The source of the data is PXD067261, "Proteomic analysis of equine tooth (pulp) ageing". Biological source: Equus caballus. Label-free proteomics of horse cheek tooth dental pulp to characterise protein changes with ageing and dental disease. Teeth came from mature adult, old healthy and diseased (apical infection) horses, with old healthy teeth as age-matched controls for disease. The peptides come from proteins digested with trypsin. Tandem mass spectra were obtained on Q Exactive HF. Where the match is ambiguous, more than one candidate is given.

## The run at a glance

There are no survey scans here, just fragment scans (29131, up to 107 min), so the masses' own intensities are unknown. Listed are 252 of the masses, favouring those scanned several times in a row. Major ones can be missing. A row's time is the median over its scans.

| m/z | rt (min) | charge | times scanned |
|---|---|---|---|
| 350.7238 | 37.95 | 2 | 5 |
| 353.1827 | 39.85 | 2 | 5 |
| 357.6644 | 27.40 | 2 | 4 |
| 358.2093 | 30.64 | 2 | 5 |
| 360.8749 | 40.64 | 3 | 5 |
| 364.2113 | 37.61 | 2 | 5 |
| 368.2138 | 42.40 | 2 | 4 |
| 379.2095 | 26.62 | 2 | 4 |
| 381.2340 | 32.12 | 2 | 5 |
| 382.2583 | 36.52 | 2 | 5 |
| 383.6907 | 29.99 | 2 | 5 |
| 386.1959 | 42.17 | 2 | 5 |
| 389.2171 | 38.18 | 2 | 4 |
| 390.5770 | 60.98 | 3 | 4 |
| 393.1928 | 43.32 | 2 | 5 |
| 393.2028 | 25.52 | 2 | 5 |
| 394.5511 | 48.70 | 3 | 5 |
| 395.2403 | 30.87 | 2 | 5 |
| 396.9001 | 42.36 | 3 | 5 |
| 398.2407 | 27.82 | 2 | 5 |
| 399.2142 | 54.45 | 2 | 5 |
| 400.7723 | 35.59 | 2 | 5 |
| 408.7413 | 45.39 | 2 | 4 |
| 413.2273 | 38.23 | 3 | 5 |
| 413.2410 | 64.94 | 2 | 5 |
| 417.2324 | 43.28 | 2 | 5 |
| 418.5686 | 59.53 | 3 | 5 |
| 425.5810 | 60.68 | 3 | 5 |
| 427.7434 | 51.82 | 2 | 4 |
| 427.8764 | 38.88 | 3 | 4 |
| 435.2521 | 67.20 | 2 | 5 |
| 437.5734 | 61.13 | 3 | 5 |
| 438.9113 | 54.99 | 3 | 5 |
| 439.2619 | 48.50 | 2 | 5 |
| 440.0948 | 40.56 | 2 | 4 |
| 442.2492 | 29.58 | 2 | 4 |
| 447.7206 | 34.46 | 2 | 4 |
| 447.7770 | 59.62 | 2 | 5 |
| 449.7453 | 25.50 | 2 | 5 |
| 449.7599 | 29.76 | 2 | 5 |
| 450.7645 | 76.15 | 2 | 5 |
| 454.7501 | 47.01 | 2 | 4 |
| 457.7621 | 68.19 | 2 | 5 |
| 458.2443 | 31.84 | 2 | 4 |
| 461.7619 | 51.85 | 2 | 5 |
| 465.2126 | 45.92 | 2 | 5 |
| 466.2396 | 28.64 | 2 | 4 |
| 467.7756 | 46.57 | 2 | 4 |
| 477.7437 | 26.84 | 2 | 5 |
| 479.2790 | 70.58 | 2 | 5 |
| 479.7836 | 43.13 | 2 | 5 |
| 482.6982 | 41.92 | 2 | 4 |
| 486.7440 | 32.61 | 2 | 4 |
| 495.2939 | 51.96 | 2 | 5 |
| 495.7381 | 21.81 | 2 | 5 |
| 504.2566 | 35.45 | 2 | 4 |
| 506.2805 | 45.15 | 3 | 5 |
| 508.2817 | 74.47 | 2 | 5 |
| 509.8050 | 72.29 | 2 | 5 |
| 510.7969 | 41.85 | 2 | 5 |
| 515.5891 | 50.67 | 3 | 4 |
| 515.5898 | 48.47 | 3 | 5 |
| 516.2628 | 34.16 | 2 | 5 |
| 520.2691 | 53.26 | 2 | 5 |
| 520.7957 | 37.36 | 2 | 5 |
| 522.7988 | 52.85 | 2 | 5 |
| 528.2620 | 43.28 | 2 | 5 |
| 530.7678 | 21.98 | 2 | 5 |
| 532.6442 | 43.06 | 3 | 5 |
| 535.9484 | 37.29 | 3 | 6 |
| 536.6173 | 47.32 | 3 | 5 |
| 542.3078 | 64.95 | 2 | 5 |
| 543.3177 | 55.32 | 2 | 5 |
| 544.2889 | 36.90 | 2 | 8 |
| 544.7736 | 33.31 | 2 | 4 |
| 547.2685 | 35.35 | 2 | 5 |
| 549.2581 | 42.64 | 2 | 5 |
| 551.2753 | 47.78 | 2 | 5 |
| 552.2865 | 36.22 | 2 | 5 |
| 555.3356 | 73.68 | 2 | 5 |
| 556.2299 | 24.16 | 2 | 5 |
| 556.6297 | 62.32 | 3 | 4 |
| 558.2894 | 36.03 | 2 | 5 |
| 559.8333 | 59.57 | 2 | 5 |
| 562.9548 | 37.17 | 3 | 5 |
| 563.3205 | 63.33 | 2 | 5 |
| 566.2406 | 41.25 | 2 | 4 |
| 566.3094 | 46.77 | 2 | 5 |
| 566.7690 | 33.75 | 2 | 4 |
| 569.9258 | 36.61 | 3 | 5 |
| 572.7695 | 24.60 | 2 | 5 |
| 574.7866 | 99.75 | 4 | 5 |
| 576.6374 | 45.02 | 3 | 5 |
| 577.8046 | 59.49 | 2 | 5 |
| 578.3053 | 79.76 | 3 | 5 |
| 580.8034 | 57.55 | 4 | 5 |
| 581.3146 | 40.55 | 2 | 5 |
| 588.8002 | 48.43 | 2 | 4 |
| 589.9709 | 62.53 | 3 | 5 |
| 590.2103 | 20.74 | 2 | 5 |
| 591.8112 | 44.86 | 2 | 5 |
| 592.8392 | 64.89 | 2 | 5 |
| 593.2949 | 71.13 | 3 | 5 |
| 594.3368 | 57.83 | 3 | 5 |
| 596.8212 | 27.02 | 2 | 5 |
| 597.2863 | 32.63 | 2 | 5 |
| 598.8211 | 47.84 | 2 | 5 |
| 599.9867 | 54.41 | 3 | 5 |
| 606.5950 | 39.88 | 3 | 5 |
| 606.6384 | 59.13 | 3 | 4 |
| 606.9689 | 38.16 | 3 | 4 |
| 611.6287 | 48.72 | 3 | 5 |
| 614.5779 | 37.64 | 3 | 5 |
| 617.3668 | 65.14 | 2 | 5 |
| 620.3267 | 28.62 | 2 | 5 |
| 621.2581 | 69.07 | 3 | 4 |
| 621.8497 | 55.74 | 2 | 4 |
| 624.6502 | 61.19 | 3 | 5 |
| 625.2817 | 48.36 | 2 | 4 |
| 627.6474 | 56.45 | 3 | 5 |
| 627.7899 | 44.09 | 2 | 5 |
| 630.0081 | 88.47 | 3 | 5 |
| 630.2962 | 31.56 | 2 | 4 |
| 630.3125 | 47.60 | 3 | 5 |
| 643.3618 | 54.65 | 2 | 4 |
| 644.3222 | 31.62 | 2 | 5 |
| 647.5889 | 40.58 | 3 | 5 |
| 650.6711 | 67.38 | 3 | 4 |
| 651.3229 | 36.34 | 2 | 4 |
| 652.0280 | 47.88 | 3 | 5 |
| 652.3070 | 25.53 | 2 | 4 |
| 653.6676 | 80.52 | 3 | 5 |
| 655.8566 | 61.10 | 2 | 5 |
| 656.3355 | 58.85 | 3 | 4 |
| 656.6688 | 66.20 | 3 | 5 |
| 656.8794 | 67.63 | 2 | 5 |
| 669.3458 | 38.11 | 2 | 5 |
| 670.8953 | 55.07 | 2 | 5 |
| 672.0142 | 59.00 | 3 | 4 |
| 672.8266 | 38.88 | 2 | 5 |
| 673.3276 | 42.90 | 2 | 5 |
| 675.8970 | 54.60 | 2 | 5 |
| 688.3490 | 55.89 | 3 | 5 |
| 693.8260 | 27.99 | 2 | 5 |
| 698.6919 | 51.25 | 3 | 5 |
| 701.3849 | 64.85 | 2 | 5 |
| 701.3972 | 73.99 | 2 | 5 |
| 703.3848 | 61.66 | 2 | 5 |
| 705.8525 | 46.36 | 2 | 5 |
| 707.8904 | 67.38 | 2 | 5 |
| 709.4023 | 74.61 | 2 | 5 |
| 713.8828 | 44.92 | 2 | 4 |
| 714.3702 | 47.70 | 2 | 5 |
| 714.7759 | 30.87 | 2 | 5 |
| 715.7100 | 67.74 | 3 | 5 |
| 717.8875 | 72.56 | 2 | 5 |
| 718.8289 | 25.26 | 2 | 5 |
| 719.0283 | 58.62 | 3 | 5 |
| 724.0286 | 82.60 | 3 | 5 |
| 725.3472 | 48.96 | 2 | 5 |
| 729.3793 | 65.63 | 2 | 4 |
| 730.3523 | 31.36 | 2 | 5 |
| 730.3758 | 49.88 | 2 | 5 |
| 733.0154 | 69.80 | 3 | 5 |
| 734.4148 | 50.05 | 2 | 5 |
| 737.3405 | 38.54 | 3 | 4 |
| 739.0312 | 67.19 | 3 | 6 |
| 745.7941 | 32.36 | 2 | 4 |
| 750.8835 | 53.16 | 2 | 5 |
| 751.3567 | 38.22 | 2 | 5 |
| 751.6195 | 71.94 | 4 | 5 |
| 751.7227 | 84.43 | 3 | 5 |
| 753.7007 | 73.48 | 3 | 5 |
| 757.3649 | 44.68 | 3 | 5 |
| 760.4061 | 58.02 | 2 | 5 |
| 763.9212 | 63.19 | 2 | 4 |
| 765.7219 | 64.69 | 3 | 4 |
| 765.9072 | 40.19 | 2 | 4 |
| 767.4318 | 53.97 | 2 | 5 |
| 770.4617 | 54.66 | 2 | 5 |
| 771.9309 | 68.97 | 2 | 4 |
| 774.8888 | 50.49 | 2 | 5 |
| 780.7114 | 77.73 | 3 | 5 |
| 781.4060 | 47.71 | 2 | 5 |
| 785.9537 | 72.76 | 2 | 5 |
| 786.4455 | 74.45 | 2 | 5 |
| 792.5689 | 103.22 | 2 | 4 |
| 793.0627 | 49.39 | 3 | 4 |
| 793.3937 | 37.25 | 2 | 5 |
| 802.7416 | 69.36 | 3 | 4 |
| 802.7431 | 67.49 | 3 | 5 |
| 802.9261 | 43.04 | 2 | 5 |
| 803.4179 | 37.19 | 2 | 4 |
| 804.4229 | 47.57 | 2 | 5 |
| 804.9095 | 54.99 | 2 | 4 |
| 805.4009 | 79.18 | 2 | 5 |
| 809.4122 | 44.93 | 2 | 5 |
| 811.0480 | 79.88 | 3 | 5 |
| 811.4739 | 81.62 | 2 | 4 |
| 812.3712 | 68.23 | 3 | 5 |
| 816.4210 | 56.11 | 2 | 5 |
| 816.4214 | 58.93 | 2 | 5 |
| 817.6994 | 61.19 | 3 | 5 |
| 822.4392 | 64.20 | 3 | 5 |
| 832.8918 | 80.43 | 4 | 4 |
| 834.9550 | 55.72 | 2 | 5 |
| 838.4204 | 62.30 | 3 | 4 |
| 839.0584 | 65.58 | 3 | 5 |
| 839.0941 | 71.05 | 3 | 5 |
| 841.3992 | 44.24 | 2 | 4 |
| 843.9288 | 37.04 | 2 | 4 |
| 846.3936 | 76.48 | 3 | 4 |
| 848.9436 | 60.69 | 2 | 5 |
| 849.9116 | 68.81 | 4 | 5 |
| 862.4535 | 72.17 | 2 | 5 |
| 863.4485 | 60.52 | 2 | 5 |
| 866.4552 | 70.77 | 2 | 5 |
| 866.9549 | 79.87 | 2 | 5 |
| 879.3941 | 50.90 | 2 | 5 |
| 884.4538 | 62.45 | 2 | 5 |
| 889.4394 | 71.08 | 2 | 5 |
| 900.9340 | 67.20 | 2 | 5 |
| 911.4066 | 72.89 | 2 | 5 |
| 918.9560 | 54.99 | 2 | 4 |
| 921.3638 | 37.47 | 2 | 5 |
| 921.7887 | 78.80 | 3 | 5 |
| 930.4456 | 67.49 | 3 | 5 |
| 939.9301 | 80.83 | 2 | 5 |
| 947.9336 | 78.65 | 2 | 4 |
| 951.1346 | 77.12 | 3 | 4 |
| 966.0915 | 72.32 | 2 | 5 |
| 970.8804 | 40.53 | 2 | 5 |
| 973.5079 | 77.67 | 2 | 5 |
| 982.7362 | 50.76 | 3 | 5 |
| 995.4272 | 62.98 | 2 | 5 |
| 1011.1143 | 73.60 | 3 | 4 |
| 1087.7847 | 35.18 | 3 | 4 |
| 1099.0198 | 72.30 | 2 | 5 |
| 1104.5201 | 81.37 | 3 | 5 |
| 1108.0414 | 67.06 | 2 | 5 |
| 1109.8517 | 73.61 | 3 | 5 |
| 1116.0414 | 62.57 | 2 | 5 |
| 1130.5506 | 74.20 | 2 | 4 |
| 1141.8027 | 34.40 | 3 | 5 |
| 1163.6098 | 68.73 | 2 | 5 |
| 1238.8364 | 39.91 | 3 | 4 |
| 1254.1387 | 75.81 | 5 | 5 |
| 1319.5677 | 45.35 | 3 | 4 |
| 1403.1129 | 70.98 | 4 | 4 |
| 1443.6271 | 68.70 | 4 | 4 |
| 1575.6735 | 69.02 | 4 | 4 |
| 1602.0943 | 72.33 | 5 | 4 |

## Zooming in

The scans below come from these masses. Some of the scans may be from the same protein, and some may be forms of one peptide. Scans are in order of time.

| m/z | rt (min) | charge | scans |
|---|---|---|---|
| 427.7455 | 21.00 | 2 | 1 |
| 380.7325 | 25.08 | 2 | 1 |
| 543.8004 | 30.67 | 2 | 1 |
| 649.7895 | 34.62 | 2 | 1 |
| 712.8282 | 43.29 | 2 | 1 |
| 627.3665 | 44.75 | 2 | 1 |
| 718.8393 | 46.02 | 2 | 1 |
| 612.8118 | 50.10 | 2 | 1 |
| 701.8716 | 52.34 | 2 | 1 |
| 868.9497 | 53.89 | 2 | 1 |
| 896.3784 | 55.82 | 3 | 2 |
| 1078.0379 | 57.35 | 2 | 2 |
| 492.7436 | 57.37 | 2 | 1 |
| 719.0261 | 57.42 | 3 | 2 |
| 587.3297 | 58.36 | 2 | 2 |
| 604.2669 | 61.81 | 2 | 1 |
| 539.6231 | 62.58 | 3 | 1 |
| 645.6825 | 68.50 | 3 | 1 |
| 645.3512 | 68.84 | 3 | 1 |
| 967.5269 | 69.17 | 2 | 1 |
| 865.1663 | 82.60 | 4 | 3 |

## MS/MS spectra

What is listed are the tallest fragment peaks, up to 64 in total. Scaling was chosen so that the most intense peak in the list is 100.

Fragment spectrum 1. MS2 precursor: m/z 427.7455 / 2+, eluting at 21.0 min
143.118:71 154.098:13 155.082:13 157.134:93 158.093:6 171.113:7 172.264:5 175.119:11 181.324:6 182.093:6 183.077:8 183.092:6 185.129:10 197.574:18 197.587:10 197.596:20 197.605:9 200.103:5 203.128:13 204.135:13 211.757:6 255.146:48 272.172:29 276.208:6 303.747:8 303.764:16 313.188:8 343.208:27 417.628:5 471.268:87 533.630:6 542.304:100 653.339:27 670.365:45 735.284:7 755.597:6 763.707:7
Candidates, best first:
  ALQAGAAPR [0.99]
Fragment assignments: 157.134 [a2], 158.093 [y1-NH3], 175.119 [y1], 185.129 [b2], 200.103 [int(QA)], 255.146 [y2-NH3], 272.172 [y2], 313.188 [b3], 343.208 [y3], 471.268 [y5], 542.304 [y6], 653.339 [y7-NH3], 670.365 [y7]

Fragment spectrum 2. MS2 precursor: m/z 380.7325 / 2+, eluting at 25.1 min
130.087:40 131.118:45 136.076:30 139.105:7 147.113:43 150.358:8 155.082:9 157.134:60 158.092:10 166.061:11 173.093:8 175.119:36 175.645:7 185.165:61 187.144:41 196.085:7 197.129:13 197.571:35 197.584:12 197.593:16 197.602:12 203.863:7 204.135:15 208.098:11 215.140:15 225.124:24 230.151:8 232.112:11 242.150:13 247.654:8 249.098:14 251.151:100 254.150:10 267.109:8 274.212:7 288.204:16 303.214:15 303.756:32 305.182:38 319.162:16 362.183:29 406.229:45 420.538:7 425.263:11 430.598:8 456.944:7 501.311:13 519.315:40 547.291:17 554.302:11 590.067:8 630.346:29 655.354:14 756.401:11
Candidates, best first:
  LQLTGTK [0.95]
Fragment assignments: 130.087 [y1-NH3], 147.113 [y1], 225.124 [b2-NH3], 230.151 [y2-H2O], 242.150 [b2], 305.182 [y3], 406.229 [y4], 519.315 [y5], 630.346 [y6-NH3]

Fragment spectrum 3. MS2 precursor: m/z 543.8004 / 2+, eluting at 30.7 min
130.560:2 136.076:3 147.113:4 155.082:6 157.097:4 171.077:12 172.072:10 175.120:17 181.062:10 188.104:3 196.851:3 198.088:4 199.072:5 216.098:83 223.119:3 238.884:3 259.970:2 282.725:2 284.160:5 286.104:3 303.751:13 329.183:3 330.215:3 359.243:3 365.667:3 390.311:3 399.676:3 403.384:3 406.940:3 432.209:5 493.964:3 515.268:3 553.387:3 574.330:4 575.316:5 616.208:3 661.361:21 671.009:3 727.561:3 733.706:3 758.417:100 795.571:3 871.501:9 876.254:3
Candidates, best first:
  TNLPSNTALR [0.99]
Fragment assignments: 175.120 [y1], 188.104 [a2], 198.088 [b2-H2O], 199.072 [b2-NH3], 216.098 [b2], 329.183 [b3], 359.243 [y3], 574.330 [y5], 661.361 [y6], 758.417 [y7], 871.501 [y8]

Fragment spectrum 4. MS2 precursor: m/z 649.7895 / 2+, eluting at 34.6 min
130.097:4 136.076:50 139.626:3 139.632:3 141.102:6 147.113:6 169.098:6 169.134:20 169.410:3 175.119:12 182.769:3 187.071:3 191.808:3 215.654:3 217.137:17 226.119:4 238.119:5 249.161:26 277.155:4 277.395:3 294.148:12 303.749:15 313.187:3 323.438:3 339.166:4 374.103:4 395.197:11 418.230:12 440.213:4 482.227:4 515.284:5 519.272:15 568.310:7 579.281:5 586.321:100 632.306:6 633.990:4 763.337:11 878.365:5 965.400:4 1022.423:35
Candidates, best first:
  IYGSDEDLC[Carbamidomethyl]AR [0.99]
Fragment assignments: 136.076 [immonium Y], 175.119 [y1], 249.161 [a2], 277.155 [b2], 519.272 [y4], 763.337 [y6], 878.365 [y7], 965.400 [y8], 1022.423 [y9]

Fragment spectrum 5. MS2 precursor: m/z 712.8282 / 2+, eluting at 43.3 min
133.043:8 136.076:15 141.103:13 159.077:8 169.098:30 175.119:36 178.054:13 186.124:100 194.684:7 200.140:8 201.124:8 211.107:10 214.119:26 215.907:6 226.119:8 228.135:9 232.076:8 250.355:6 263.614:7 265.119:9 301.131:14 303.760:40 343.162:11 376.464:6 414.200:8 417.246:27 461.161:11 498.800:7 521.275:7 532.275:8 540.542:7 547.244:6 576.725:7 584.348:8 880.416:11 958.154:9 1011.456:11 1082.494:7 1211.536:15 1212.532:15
Candidates, best first:
  NVEAMNYADIER [0.99]
Fragment assignments: 136.076 [immonium Y], 175.119 [y1], 186.124 [a2], 214.119 [b2], 343.162 [b3], 414.200 [b4], 417.246 [y3], 532.275 [y4], 880.416 [y7], 1011.456 [y8], 1082.494 [y9], 1211.536 [y10], 1212.532 [y10 isotope]

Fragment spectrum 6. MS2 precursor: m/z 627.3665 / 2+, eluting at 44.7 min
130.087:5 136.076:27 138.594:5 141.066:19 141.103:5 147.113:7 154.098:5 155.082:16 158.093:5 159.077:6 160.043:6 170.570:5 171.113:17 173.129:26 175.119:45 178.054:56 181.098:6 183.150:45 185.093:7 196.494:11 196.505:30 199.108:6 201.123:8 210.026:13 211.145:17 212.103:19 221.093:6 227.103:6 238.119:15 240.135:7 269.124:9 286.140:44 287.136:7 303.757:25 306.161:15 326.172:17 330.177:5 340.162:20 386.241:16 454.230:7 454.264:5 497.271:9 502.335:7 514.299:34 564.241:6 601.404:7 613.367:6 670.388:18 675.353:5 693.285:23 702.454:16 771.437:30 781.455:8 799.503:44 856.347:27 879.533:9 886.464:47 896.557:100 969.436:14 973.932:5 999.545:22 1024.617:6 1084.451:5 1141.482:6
Candidates, best first:
  GTAGAPPTVTLLR [0.99]
Fragment assignments: 141.066 [b2-H2O], 158.093 [y1-NH3], 159.077 [b2], 175.119 [y1], 212.103 [b3-H2O], 269.124 [b4-H2O], 287.136 [b4], 340.162 [b5-H2O], 502.335 [y4], 601.404 [y5], 702.454 [y6], 799.503 [y7], 879.533 [y8-NH3], 896.557 [y8], 1024.617 [y10]
Further peaks fit a co-eluting peptide: LGDLYEEEMR, charge 2, m/z 627.79; its peaks: 171.113 [b2], 286.140 [b3], 306.161 [y2], 693.285 [y5], 856.347 [y6], 969.436 [y7], 1141.482 [y9]

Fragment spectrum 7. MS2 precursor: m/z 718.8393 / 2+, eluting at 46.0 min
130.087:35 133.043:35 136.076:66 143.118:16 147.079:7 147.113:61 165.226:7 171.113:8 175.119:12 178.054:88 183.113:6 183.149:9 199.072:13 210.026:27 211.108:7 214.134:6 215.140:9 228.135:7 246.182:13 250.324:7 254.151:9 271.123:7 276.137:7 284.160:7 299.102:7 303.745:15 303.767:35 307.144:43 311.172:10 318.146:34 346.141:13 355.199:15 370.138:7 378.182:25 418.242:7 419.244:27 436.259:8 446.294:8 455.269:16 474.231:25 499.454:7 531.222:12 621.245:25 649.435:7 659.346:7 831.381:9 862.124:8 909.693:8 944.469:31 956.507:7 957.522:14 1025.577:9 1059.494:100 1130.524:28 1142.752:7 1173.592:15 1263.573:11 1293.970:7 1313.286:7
Candidates, best first:
  C[Pyro-carbamidomethyl]TGYRPIIDAC[Carbamidomethyl]K [0.65]
Fragment assignments: 130.087 [y1-NH3], 133.043 [immonium C(cam)], 136.076 [immonium Y], 147.113 [y1], 307.144 [y2], 378.182 [y3], 621.245 [b5], 831.381 [b7], 944.469 [b8], 1059.494 [b9], 1130.524 [b10]

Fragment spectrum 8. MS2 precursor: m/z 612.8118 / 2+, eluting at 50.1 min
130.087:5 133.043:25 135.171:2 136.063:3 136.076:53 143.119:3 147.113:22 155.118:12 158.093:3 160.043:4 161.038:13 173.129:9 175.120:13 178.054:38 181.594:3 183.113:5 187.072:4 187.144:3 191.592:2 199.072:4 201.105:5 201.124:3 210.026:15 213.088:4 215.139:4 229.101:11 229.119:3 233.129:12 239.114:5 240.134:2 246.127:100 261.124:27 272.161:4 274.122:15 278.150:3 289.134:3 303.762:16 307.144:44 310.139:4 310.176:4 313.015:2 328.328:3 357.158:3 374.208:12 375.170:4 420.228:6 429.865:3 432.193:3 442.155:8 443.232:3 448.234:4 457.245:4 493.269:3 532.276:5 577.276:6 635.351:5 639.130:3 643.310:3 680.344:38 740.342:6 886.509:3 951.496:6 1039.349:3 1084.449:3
Candidates, best first:
  C[Carbamidomethyl]LTGLPYIC[Carbamidomethyl]K [0.99]
Fragment assignments: 130.087 [y1-NH3], 133.043 [a1], 136.076 [immonium Y], 147.113 [y1], 187.144 [int(LT-CO)], 215.139 [int(LT)], 233.129 [int(PY-CO)], 246.127 [a2], 261.124 [int(PY)], 272.161 [int(LTG)], 274.122 [b2], 289.134 [y2-H2O], 307.144 [y2], 357.158 [b3-H2O], 374.208 [int(LPY)], 375.170 [b3], 420.228 [y3], 432.193 [b4], 680.344 [y5], 951.496 [y8]

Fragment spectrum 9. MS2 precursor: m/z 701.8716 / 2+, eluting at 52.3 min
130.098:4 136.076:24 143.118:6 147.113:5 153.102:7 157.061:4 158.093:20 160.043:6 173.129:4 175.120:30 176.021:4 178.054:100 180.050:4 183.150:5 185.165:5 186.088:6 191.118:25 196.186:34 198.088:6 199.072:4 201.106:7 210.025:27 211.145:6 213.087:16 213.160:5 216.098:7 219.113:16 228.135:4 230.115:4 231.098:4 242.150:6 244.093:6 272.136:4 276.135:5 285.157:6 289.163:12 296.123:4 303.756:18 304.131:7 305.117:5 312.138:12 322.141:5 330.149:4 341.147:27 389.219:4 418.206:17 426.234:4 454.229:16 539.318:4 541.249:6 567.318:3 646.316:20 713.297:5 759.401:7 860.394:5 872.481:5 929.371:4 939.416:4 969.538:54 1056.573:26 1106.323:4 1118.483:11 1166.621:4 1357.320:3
Candidates, best first:
  AFQSPLILDENR [0.99]
Fragment assignments: 158.093 [y1-NH3], 175.120 [y1], 191.118 [a2], 219.113 [b2], 272.136 [y2-NH3], 289.163 [y2], 330.149 [b3-NH3], 418.206 [y3], 426.234 [int(QSPL)], 646.316 [y5], 759.401 [y6], 872.481 [y7], 969.538 [y8], 1056.573 [y9], 1166.621 [y10-H2O]
Further peaks fit a co-eluting peptide: LPDQLPMTEFSEGDNHDR, charge 3, m/z 700.98; its peaks: 211.145 [b2], 454.229 [b4], 541.249 [y4], 567.318 [b5], 713.297 [y6], 929.371 [y8]

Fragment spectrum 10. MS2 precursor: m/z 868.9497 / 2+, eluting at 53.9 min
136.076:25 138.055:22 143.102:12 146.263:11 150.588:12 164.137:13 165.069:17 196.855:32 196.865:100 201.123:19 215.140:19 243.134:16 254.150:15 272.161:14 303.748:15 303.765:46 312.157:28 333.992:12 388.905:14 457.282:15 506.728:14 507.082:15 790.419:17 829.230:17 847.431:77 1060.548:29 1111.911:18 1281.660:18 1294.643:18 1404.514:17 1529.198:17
Candidates, best first:
  ELSIAYGGVGPTTIC[Carbamidomethyl]AK [0.90]
Fragment assignments: 136.076 [immonium Y], 201.123 [y2-NH3], 215.140 [a2], 243.134 [b2], 254.150 [int(VGP)], 272.161 [int(SIA)], 312.157 [b3-H2O], 790.419 [y7], 847.431 [y8], 1060.548 [y11], 1294.643 [y13]

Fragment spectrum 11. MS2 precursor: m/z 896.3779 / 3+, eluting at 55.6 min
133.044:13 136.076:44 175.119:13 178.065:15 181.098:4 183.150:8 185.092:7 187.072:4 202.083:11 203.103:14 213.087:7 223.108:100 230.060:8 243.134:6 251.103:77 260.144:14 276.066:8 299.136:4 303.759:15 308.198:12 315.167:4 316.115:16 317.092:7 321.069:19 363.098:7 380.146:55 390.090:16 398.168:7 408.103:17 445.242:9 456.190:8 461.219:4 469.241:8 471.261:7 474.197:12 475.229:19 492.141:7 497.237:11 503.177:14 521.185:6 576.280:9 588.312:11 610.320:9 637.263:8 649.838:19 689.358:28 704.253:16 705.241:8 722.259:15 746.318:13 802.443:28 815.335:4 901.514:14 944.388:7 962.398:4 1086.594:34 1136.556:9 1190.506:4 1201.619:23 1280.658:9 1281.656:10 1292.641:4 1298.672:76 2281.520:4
Candidates, best first:
  C[Carbamidomethyl]C[Carbamidomethyl]SINSPPLYC[Carbamidomethyl]DSEIDAEMKNSP [0.90]
Fragment assignments: 133.044 [a1], 136.076 [immonium Y], 185.092 [y2-H2O], 203.103 [y2], 299.136 [y3-H2O], 308.198 [int(PPL)], 315.167 [int(SIN)], 316.115 [int(DAE)], 321.069 [b2], 363.098 [int(C[Carbamidomethyl]DS)], 390.090 [b3-H2O], 408.103 [b3], 445.242 [y4], 461.219 [int(MKNS)], 471.261 [int(PPLY)], 492.141 [int(C[Carbamidomethyl]DSE)], 503.177 [b4-H2O], 521.185 [b4], 576.280 [y5], 704.253 [b6-H2O], 705.241 [b6-NH3], 722.259 [b6], 746.318 [int(PPLYC[Carbamidomethyl]D)]

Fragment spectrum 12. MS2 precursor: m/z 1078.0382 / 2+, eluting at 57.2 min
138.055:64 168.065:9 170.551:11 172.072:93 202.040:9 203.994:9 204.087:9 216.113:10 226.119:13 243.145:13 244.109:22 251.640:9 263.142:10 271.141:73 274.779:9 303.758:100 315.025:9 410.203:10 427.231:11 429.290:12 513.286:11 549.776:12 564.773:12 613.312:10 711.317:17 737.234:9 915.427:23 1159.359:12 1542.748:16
Candidates, best first:
  GNVVGWGVTEIQPHGGAQYVS [0.90]
Fragment assignments: 172.072 [b2], 243.145 [a3], 271.141 [b3], 410.203 [b5-NH3], 427.231 [b5], 613.312 [b6], 915.427 [y9], 1542.748 [y15]

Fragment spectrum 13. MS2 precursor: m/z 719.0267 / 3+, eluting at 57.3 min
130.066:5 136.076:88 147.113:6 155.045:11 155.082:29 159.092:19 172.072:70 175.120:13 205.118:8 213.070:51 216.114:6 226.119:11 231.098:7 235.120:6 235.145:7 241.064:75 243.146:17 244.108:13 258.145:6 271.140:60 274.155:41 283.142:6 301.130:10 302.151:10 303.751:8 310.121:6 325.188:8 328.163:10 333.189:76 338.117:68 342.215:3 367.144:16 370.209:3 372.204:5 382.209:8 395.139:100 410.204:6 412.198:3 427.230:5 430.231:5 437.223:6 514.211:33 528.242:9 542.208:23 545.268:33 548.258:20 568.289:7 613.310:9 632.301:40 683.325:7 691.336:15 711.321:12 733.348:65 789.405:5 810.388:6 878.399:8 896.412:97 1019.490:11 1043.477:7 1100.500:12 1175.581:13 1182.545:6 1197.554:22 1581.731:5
Same neutral mass as scan 12, at another charge and at about the same time. The peaks in common include that scan's b2, b3, b5 and b6.
Candidates, best first:
  GNVVGWGVTEIQPHGGAQYVS [0.90]
Fragment assignments: 136.076 [immonium Y], 155.045 [b2-NH3], 159.092 [immonium W], 172.072 [b2], 205.118 [y2], 243.146 [a3], 258.145 [int(GVT)], 271.140 [b3], 301.130 [int(GWG)], 342.215 [a4], 370.209 [b4], 410.204 [b5-NH3], 427.230 [b5], 548.258 [int(PHGGAQ)], 613.310 [b6]

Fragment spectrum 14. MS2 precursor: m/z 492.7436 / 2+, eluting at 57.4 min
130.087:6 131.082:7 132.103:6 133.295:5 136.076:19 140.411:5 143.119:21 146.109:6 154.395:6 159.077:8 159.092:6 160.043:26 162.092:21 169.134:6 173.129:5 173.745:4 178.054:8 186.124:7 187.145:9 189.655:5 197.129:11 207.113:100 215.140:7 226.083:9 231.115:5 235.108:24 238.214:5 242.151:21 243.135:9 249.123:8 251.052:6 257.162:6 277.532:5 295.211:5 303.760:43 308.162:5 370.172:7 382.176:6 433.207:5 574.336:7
Candidates, best first:
  SFFTNQQL [0.90]
Fragment assignments: 132.103 [y1], 207.113 [a2], 235.108 [b2], 242.151 [y2-H2O], 243.135 [y2-NH3], 382.176 [b3]

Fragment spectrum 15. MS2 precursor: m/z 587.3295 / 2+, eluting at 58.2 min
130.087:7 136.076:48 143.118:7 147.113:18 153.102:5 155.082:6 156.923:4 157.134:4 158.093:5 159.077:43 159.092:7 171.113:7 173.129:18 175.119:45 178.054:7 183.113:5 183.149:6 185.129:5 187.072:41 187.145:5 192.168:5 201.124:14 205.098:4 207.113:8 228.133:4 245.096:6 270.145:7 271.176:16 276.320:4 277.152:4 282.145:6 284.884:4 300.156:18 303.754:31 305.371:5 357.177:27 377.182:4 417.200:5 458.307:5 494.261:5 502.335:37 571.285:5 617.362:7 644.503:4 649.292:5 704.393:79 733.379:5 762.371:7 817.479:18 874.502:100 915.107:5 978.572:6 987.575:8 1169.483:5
Candidates, best first:
  DALGISDTLIR [0.99]
Fragment assignments: 143.118 [int(LG-CO)], 157.134 [int(AL-CO)], 158.093 [y1-NH3], 159.077 [a2], 171.113 [int(LG)], 173.129 [int(IS-CO)], 175.119 [y1], 183.113 [int(IS-H2O)], 185.129 [int(AL)], 187.072 [b2], 201.124 [int(IS)], 271.176 [y2-NH3], 282.145 [b3-H2O], 300.156 [b3], 357.177 [b4], 417.200 [int(ISDT)], 502.335 [y4], 617.362 [y5], 704.393 [y6], 817.479 [y7], 874.502 [y8], 987.575 [y9]

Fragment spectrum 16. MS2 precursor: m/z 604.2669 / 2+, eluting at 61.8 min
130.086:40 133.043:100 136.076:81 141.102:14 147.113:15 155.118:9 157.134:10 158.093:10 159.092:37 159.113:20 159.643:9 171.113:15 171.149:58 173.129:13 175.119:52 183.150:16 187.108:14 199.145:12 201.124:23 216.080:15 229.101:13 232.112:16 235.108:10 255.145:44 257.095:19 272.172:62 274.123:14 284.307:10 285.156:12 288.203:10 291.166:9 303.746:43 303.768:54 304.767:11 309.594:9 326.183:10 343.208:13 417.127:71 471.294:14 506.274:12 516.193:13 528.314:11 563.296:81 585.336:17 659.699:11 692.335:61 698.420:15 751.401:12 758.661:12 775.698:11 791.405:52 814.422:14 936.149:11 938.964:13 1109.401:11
Candidates, best first:
  C[Pyro-carbamidomethyl]LC[Carbamidomethyl]VEGYAPR [0.75]
Fragment assignments: 133.043 [immonium C(cam)], 136.076 [immonium Y], 158.093 [y1-NH3], 175.119 [y1], 229.101 [a2], 235.108 [int(YA)], 255.145 [y2-NH3], 257.095 [b2], 272.172 [y2], 274.123 [int(LC[Carbamidomethyl])], 326.183 [y3-NH3], 343.208 [y3], 417.127 [b3], 506.274 [y4], 516.193 [b4], 563.296 [y5], 692.335 [y6], 791.405 [y7]

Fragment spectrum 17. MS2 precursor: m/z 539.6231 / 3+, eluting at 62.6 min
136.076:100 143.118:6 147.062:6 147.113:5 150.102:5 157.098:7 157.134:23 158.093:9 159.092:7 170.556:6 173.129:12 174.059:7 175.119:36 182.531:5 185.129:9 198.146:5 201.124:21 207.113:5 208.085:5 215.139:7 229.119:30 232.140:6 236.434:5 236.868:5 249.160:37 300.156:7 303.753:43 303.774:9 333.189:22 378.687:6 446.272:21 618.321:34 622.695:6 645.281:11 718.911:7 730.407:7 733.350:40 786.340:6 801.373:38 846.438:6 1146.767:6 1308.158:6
Candidates, best first:
  LAVEALSSLDGDLTGR [0.99]
Fragment assignments: 157.134 [a2], 158.093 [y1-NH3], 175.119 [y1], 185.129 [b2], 232.140 [y2], 300.156 [int(AVE)], 333.189 [y3], 446.272 [y4], 618.321 [y6], 733.350 [y7], 846.438 [y8]

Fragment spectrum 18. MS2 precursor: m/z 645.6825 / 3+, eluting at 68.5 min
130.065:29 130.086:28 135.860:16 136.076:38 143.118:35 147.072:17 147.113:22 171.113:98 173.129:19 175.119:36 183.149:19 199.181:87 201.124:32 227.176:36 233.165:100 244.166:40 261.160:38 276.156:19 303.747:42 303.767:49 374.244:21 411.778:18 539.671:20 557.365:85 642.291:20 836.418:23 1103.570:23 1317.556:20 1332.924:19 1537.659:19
Candidates, best first:
  FIILSQEGPLC[Carbamidomethyl]SLSIEK at M+1 [0.90]
Fragment assignments: 130.086 [y1-NH3], 147.113 [y1], 233.165 [a2], 261.160 [b2], 276.156 [y2], 374.244 [b3], 836.418 [y7], 1103.570 [y10]

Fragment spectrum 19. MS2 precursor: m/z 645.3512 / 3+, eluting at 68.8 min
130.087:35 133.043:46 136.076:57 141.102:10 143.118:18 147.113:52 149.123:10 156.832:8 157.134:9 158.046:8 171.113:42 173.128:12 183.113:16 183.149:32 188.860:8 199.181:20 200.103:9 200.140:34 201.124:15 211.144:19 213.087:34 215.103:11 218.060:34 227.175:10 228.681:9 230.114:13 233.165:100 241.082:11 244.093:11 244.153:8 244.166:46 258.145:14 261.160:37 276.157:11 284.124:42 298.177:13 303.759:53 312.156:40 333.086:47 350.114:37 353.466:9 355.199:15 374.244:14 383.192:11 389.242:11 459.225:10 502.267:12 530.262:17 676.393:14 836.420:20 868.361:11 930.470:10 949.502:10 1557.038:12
Candidates, best first:
  FIILSQEGPLC[Carbamidomethyl]SLSIEK [0.99]
Fragment assignments: 130.087 [y1-NH3], 133.043 [immonium C(cam)], 147.113 [y1], 233.165 [a2], 258.145 [y2-H2O], 261.160 [b2], 276.157 [y2], 284.124 [int(EGP)], 374.244 [b3], 389.242 [y3], 676.393 [y6], 836.420 [y7], 949.502 [y8]

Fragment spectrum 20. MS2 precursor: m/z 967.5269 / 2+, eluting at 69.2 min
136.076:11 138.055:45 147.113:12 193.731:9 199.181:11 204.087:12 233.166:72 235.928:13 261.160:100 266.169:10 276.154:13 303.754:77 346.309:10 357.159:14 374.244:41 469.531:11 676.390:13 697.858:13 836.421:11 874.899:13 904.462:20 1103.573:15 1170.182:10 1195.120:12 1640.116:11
Same neutral mass as scan 19, in a different charge state and at about the same time. The peaks in common include scan 19's b2, b3, y1, y2, y6 and y7.
Candidates, best first:
  FIILSQEGPLC[Carbamidomethyl]SLSIEK [0.90]
Fragment assignments: 147.113 [y1], 233.166 [a2], 261.160 [b2], 276.154 [y2], 374.244 [b3], 676.390 [y6], 836.421 [y7], 1103.573 [y10]

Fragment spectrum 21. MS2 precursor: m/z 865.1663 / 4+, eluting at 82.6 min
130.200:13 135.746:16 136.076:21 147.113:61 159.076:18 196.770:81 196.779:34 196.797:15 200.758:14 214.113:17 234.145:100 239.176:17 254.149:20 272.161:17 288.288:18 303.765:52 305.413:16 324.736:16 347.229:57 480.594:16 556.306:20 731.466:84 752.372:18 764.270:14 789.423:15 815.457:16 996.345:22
Candidates, best first: unknown

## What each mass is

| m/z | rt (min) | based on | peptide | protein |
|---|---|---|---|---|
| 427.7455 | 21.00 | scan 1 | ALQAGAAPR | PTX3 |
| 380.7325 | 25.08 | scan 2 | LQLTGTK | Aldehyde oxidase 1 (F7CE68) |
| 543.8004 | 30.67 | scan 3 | TNLPSNTALR | Aldehyde oxidase 1 (F7CE68) |
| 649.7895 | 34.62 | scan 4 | IYGSDEDLC[Carbamidomethyl]AR | MRC2 |
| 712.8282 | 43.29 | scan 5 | NVEAMNYADIER | DLST |
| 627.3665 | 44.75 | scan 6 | GTAGAPPTVTLLR | LRP1 |
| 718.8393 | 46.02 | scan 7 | C[Pyro-carbamidomethyl]TGYRPIIDAC[Carbamidomethyl]K (uncertain) | Aldehyde oxidase 1 (F7CE68), if the peptide is right |
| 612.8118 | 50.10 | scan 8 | C[Carbamidomethyl]LTGLPYIC[Carbamidomethyl]K | MRC2 |
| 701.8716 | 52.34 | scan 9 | AFQSPLILDENR | UAP1L1 |
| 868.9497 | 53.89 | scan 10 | ELSIAYGGVGPTTIC[Carbamidomethyl]AK | Aldehyde oxidase 1 (F7CE68) |
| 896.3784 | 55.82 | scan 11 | C[Carbamidomethyl]C[Carbamidomethyl]SINSPPLYC[Carbamidomethyl]DSEIDAEMKNSP | Vitamin D-binding protein (F6T0P6) |
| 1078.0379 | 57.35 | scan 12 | GNVVGWGVTEIQPHGGAQYVS | PTX3 |
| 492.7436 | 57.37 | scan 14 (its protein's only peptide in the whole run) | SFFTNQQL | FECH (rests on one peptide) |
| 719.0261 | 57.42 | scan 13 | GNVVGWGVTEIQPHGGAQYVS | PTX3 |
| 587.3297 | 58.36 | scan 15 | DALGISDTLIR | CTH |
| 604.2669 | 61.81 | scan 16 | C[Pyro-carbamidomethyl]LC[Carbamidomethyl]VEGYAPR (uncertain) | LRP1, if the peptide is right |
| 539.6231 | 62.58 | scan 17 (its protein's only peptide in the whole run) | LAVEALSSLDGDLTGR | CKB (rests on one peptide) |
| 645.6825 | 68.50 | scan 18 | FIILSQEGPLC[Carbamidomethyl]SLSIEK at M+1 | MYLK |
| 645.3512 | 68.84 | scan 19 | FIILSQEGPLC[Carbamidomethyl]SLSIEK | MYLK |
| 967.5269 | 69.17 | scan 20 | FIILSQEGPLC[Carbamidomethyl]SLSIEK | MYLK |
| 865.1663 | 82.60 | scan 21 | unlabelled | - |

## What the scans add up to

- Scans 1, 12 and 13: 2 peptides of Pentraxin-related protein PTX3 (PTX3, A0A9L0S9C2). These scans cover residues 151-159 and 347-367 of its 367 residues.
- Scans 2, 3 and 10: 3 peptides of Aldehyde oxidase 1 (LOC100146833, F7CE68). These scans cover residues 93-99, 516-532 and 970-979 of its 1384 residues. Scan 7 may belong here too.
- Scans 4 and 8: 2 peptides of C-type mannose receptor 2 (MRC2, F6SEM5). These scans cover residues 129-139 and 911-920 of its 1456 residues.